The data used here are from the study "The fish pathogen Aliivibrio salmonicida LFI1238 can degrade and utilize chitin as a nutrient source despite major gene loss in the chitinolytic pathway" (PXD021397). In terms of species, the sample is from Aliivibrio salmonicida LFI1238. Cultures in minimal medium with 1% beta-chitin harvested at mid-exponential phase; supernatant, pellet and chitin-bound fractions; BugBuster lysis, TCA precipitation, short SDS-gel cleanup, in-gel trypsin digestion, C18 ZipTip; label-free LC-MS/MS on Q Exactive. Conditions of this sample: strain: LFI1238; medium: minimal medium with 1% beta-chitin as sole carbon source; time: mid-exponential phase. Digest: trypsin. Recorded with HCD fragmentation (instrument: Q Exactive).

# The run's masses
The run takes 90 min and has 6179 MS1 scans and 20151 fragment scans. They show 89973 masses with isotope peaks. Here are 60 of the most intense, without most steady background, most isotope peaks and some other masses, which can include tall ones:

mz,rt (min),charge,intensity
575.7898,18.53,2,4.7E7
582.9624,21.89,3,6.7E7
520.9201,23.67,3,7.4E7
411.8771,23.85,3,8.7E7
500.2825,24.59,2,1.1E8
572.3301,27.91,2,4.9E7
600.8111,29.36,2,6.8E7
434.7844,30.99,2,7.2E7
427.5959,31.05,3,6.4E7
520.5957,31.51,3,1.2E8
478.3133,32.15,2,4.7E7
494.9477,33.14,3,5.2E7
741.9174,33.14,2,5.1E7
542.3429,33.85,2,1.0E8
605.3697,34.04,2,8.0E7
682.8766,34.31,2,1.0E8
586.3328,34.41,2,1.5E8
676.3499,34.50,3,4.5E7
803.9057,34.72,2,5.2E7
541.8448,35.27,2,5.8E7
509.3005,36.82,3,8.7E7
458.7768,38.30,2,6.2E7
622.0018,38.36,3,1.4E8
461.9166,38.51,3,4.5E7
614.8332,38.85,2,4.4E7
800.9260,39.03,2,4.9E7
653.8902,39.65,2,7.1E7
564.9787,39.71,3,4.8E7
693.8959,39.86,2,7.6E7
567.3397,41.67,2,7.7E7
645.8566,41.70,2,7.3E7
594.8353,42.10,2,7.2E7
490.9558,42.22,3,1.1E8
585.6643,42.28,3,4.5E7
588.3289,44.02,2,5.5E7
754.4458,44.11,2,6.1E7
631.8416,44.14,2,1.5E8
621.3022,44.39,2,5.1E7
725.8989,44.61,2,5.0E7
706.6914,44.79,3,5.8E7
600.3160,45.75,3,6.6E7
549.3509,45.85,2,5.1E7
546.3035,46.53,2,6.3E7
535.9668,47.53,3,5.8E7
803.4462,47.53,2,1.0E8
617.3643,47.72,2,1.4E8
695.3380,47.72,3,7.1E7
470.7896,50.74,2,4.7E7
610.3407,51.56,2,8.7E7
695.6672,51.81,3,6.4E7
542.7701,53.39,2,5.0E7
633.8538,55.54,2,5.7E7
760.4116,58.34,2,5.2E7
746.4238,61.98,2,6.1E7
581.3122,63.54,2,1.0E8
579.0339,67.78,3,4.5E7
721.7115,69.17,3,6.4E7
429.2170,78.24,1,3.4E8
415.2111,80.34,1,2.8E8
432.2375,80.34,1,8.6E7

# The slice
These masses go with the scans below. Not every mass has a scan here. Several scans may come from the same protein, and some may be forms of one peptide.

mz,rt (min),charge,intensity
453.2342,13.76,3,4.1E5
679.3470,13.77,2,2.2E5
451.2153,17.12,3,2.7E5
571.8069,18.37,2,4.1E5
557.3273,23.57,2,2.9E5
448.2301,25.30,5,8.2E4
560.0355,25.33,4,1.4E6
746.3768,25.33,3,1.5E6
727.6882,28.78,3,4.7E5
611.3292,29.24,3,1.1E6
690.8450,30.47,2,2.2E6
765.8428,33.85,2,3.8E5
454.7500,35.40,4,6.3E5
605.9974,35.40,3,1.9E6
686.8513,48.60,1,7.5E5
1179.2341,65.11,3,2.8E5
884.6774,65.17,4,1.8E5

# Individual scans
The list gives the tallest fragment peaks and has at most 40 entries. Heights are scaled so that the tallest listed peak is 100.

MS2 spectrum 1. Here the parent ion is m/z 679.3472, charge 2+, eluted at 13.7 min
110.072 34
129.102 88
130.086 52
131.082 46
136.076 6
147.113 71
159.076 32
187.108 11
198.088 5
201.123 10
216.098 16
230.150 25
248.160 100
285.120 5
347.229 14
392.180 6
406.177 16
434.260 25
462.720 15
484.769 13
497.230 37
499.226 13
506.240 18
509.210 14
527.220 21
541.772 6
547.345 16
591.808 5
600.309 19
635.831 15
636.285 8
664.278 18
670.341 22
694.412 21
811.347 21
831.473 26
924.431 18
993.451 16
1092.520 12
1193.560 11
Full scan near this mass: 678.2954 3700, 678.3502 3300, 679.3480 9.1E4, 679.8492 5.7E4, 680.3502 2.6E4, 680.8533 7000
Leading candidate: SAGSSHHFLSVTK
Match confidence: very high
Next best: none
What each peak is:
immonium H 110.072
y1-18 129.102
y1-17 130.086
a2 131.082
y1 147.113
b2 159.076
int(SV) 187.108
b3-18 198.088
int(LS) 201.123
b3 216.098
y2-18 230.150
y2 248.160
b4-18 285.120
y3 347.229
b8^2 406.177
y4 434.260
b9^2 462.720
y8^2 484.769
b10-18^2 497.230
a6 499.226
b10^2 506.240
b6-18 509.210
b6 527.220
y5 547.345
y11^2 600.309
y12^2 635.831
a7 636.285
b7 664.278
parent-18^2 670.341
y6 694.412
b8 811.347
y7 831.473
b9 924.431
b10-18 993.451
b11-18 1092.520
b12-18 1193.560

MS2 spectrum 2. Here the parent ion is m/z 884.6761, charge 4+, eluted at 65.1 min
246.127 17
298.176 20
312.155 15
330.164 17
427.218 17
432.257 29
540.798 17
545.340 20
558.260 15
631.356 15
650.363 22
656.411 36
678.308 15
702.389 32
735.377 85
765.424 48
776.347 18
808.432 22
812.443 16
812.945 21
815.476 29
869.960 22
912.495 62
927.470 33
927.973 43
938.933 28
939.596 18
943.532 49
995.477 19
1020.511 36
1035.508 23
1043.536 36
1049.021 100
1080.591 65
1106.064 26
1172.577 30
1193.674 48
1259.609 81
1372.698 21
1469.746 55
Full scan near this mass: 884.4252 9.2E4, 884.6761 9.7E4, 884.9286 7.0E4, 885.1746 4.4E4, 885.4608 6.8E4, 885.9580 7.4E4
Leading candidate: VETYGQSITDAC[+57.0215]IGWDDTETVLHQLANAVTAR at M+1
Match confidence: high
Next best: none
What each peak is:
b3-18 312.155
b3 330.164
y10^2 540.798
y6 631.356
b6 678.308
y7 702.389
y15^2 812.443
y15^2 iso1 812.945
y8 815.476
y16^2 869.960
y17^2 927.470
y17^2 iso1 927.973
y9 943.532
y18^2 1020.511
y19^2 1049.021
y10 1080.591
y11 1193.674

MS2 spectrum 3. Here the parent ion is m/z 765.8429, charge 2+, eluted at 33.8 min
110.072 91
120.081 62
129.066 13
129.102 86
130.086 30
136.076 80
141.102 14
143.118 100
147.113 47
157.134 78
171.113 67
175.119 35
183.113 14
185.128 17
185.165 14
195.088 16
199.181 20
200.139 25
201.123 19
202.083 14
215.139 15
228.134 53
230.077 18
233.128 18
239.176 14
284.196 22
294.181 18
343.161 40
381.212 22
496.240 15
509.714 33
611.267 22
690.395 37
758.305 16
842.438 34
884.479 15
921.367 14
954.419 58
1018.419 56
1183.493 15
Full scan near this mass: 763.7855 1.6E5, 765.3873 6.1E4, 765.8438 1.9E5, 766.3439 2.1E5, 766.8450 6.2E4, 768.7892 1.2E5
Leading candidate: GLINDPYM[+15.9949]DDSFK
Match confidence: very high
Next best: none
What each peak is:
immonium F 120.081
y1-18 129.102
y1-17 130.086
immonium Y 136.076
a2 143.118
y1 147.113
b2 171.113
int(IN-28) 200.139
int(ND-28) 202.083
int(IN) 228.134
int(ND) 230.077
b3 284.196
y2 294.181
int(IND) 343.161
y3 381.212
y4 496.240
y8^2 509.714
y5 611.267
y6 758.305
y7 921.367
y8-64 954.419
y8 1018.419
y10-64 1183.493

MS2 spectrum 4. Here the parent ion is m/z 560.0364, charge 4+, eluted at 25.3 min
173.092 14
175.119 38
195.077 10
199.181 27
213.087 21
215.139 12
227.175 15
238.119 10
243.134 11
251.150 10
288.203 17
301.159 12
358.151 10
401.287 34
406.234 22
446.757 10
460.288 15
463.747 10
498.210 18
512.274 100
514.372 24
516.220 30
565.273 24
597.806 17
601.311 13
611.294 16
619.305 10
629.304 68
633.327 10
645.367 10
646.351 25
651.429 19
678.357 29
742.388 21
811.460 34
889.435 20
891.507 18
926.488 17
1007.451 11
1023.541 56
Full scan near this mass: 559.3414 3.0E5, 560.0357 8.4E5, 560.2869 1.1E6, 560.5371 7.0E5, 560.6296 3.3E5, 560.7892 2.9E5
Leading candidate: YGHSAIIETAGNPDC[+57.0215]HIILR
Match confidence: very high
Next best: none
What each peak is:
int(TA) 173.092
y1 175.119
int(II-28) 199.181
int(PD) 213.087
int(IE-28) 215.139
int(II) 227.175
int(IE) 243.134
y2 288.203
b3 358.151
y3 401.287
y6^2 406.234
y7^2 463.747
b5-18 498.210
y8^2 512.274
y4 514.372
b5 516.220
y10^2 597.806
a6 601.311
b6-18 611.294
b6 629.304
y11^2 633.327
y5 651.429
b7 742.388
y6 811.460
y7 926.488
y8 1023.541
Another precursor seems to contribute: HLNAEIINEGEIATR/3 at m/z 560.63, with b2 251.150, y4 460.288, b5 565.273, y6 646.351, b6 678.357, y8 889.435

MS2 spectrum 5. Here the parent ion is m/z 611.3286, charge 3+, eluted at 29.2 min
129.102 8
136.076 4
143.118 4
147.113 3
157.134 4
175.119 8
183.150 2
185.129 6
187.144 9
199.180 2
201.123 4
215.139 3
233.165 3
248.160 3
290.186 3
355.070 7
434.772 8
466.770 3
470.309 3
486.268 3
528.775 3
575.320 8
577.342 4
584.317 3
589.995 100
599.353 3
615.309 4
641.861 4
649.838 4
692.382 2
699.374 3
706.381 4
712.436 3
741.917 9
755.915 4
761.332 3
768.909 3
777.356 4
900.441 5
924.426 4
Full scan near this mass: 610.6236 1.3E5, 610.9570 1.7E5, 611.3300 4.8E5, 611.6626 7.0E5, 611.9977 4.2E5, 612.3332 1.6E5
Leading candidate: TLRDELGDRLEIVM[+15.9949]R
Match confidence: very high
Next best: none
What each peak is:
y1 175.119
a2 187.144
b2 215.139
y7-64^2 434.772
y7^2 466.770
y4-64 470.309
b4 486.268
b9^2 528.775
parent-64^3 589.995
y5-64 599.353
b5 615.309
b11^2 649.838
b12^2 706.381
y6-64 712.436
b13^2 755.915
b8 900.441

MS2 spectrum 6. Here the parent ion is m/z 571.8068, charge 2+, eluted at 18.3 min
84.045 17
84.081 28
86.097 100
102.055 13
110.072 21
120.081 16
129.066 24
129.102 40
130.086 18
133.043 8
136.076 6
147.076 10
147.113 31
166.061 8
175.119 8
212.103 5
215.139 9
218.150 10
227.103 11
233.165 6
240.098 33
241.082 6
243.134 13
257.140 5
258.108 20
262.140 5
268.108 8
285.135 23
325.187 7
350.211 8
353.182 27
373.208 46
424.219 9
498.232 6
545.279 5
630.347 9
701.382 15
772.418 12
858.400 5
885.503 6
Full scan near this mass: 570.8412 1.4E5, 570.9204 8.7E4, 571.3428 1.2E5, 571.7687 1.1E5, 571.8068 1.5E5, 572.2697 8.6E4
Leading candidate: EQLAASGLPEK
Match confidence: very high
Next best: none
What each peak is:
immonium E-18 84.045
immonium K-17 84.081
immonium L/I 86.097
a1 102.055
y1-18 129.102
y1-17 130.086
y1 147.113
int(PE) 227.103
b2-18 240.098
b2-17 241.082
b2 258.108
b3-18 353.182
y3 373.208
b4-18 424.219
y6 630.347
y7 701.382
y8 772.418
y9 885.503

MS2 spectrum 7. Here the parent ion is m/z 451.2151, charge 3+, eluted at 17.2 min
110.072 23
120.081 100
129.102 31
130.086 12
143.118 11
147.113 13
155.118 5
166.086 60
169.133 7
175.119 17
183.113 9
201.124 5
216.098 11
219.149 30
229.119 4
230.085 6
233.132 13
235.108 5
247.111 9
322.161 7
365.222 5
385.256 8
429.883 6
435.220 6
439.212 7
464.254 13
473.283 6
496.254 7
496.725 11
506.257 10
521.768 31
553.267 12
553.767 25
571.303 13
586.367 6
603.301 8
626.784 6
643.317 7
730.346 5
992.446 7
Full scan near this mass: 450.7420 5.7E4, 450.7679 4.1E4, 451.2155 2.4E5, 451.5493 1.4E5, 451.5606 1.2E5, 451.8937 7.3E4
Leading candidate: VM[+15.9949]IDFSHANSSK
Match confidence: very high
Next best: none
What each peak is:
immonium H 110.072
immonium F 120.081
y1-18 129.102
y1-17 130.086
y1 147.113
b2-64 183.113
int(ID-28) 201.124
int(ID) 229.119
int(FS) 235.108
b2 247.111
y6^2 322.161
parent-64^3 429.883
y4 435.220
y8^2 439.212
y9^2 496.725
y5 506.257
y10^2 553.267
y11^2 626.784
y6 643.317
y7 730.346
y9 992.446

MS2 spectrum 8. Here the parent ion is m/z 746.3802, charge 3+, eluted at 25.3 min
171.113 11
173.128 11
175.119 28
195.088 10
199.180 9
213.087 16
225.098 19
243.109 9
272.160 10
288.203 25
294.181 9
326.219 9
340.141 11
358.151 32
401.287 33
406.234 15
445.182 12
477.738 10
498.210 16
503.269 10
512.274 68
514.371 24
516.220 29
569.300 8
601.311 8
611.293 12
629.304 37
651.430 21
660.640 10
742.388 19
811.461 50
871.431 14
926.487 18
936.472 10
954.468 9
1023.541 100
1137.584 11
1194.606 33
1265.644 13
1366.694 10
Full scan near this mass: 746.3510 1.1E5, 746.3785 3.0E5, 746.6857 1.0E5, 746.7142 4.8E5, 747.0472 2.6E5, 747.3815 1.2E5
Same neutral mass as scan 4, in a different charge state and at about the same time. Shared peaks include that scan's y3, y4, y5, y6, y6^2, y7, y8 and y8^2.
Leading candidate: YGHSAIIETAGNPDC[+57.0215]HIILR
Match confidence: very high
Next best: none
What each peak is:
y1 175.119
int(GH) 195.088
int(PD) 213.087
int(HS) 225.098
int(AGN) 243.109
int(SAI) 272.160
y2 288.203
y5^2 326.219
b3-18 340.141
b3 358.151
y3 401.287
y6^2 406.234
b4 445.182
b9-18^2 477.738
b5-18 498.210
y8-18^2 503.269
y8^2 512.274
y4 514.371
b5 516.220
y9^2 569.300
a6 601.311
b6-18 611.293
b6 629.304
y5 651.430
b7 742.388
y6 811.461
b8 871.431
y7 926.487
b9-18 954.468
y8 1023.541
y9 1137.584
y10 1194.606
y11 1265.644
y12 1366.694

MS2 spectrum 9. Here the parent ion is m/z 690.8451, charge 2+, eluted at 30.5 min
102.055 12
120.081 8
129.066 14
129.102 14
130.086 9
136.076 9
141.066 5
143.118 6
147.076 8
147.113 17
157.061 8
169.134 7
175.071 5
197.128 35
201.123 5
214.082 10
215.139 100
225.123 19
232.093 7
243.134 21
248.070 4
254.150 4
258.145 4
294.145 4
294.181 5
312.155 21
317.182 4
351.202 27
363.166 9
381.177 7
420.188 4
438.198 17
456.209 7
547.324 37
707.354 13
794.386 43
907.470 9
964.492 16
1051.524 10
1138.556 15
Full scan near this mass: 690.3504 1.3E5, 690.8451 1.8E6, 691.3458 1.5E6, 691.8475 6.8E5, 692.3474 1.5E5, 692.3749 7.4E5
Leading candidate: ELSSGLSC[+57.0215]PVGFK
Match confidence: very high
Next best: none
What each peak is:
a1 102.055
immonium F 120.081
y1-18 129.102
y1-17 130.086
int(SS-28) 147.076
y1 147.113
int(SS-18) 157.061
int(PV-28) 169.134
int(SS) 175.071
int(PV) 197.128
int(LS) 201.123
int(SSG-18) 214.082
a2 215.139
b2-18 225.123
int(SSG) 232.093
b2 243.134
int(SC[+57.0215]) 248.070
int(PVG) 254.150
int(SGL) 258.145
y2 294.181
b3-18 312.155
y3 351.202
b5-18 456.209
y5 547.324
y6 707.354
y7 794.386
y8 907.470
y9 964.492
y10 1051.524
y11 1138.556

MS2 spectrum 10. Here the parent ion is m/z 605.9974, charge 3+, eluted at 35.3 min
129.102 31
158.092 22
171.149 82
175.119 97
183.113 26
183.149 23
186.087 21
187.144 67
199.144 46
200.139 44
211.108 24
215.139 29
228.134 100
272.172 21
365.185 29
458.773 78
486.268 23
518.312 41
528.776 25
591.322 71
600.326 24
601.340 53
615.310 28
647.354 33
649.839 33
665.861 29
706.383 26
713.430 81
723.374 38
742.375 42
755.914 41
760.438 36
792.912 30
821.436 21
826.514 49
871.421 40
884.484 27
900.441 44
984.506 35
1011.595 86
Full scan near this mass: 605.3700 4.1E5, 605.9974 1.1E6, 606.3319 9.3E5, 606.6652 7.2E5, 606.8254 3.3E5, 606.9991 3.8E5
Compared with scan 5, this peptide measures about 15.99 Da lighter. The peaks in common include that scan's b4, b5, b8, b9^2, b11^2, b12^2, b13^2 and y1. Shifted by that mass, divided by the ion's charge: scan 5's y7^2 to 458.773.
Leading candidate: TLRDELGDRLEIVMR
Match confidence: very high
Next best: none
What each peak is:
y1-17 158.092
y1 175.119
a2 187.144
b2 215.139
y7^2 458.773
b4 486.268
y4 518.312
b9^2 528.776
parent-17^3 600.326
y10^2 601.340
b5 615.310
y5 647.354
b11^2 649.839
y11^2 665.861
b12^2 706.383
y12^2 723.374
b13^2 755.914
y6 760.438
y13-17^2 792.912
b14^2 821.436
b8 900.441

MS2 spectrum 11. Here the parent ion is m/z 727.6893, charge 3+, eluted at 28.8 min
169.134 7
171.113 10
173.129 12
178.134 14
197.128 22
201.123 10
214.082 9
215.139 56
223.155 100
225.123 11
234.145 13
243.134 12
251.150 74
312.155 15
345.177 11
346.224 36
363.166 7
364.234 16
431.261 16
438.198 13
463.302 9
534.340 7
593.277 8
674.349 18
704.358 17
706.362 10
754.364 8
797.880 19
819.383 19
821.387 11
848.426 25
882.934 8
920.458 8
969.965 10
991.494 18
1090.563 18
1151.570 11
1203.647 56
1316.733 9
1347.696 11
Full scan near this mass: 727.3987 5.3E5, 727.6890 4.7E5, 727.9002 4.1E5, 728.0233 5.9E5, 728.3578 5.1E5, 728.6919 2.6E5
Compared with scan 9, this peptide measures about 800.37 Da heavier. Shared peaks include scan 9's b2. Shifted by that mass: scan 9's y3 to 1151.570 (y11 here), y5 to 1347.696 (y13 here).
Leading candidate: ELSSGLSC[+57.0215]PVGFKN[+0.9840]GTDGNIK
Match confidence: high
Next best: none
What each peak is:
a2 215.139
b2-18 225.123
b2 243.134
b3-18 312.155
int(LSSG) 345.177
y4 431.261
y13^2 674.349
y7 704.358
y14^2 754.364
y15^2 797.880
y8 819.383
y17^2 882.934
y19^2 969.965
y11 1151.570
y13 1347.696

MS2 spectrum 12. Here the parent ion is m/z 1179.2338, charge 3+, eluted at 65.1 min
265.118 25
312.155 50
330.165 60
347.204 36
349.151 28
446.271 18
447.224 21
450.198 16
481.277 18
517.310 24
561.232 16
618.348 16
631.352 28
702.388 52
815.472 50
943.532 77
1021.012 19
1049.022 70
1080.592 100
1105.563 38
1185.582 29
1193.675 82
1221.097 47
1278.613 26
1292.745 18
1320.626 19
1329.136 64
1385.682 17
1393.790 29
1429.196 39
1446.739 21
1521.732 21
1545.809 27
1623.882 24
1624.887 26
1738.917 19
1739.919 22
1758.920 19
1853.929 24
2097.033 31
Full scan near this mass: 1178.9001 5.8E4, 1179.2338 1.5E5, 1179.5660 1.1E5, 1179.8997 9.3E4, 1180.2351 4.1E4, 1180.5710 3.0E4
Leading candidate: VETYGQSITDAC[+57.0215]IGWDDTETVLHQLANAVTAR at M+1
Match confidence: very high
Next best: none
What each peak is:
int(TY) 265.118
b3-18 312.155
b3 330.165
y3 347.204
int(YGQ) 349.151
y4 446.271
int(TYGQ) 450.198
y5 517.310
y6 631.352
y7 702.388
y8 815.472
y9 943.532
y19^2 1049.022
y10 1080.592
y20^2 1105.563
y21^2 1185.582
y11 1193.675
y22^2 1221.097
y23^2 1278.613
y12 1292.745
y24-17^2 1320.626
y24^2 1329.136
y25^2 1385.682
y13 1393.790
y26^2 1429.196
y28^2 1521.732
y15 1623.882
y15 iso1 1624.887
y16 1738.917
y16 iso1 1739.919
y17 1853.929
y19 2097.033

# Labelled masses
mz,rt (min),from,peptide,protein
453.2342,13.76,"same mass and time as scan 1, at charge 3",SAGSSHHFLSVTK,aroG
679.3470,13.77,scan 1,SAGSSHHFLSVTK,aroG
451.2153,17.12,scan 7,VM[+15.9949]IDFSHANSSK,aroG
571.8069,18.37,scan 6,EQLAASGLPEK,aroG
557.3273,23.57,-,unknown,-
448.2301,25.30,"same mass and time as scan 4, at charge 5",YGHSAIIETAGNPDC[+57.0215]HIILR,aroG
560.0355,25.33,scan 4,YGHSAIIETAGNPDC[+57.0215]HIILR,aroG
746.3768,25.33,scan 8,YGHSAIIETAGNPDC[+57.0215]HIILR,aroG
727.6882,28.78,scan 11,ELSSGLSC[+57.0215]PVGFKN[+0.9840]GTDGNIK,aroG
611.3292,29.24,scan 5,TLRDELGDRLEIVM[+15.9949]R,aroG
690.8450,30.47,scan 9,ELSSGLSC[+57.0215]PVGFK,aroG
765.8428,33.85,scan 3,GLINDPYM[+15.9949]DDSFK,aroG
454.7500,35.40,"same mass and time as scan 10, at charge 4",TLRDELGDRLEIVMR,aroG
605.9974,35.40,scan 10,TLRDELGDRLEIVMR,aroG
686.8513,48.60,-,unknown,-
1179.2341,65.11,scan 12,VETYGQSITDAC[+57.0215]IGWDDTETVLHQLANAVTAR at M+1,aroG
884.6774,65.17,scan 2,VETYGQSITDAC[+57.0215]IGWDDTETVLHQLANAVTAR at M+1,aroG

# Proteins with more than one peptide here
- Scans 1, 2, 3, 4, 5, 6, 7, 8, 9, 10, 11 and 12: 9 peptides of Phospho-2-dehydro-3-deoxyheptonate aldolase (aroG, B6ER72). These scans cover residues 77-91, 105-117, 173-193, 201-233, 250-272 and 316-347 of its 350 residues.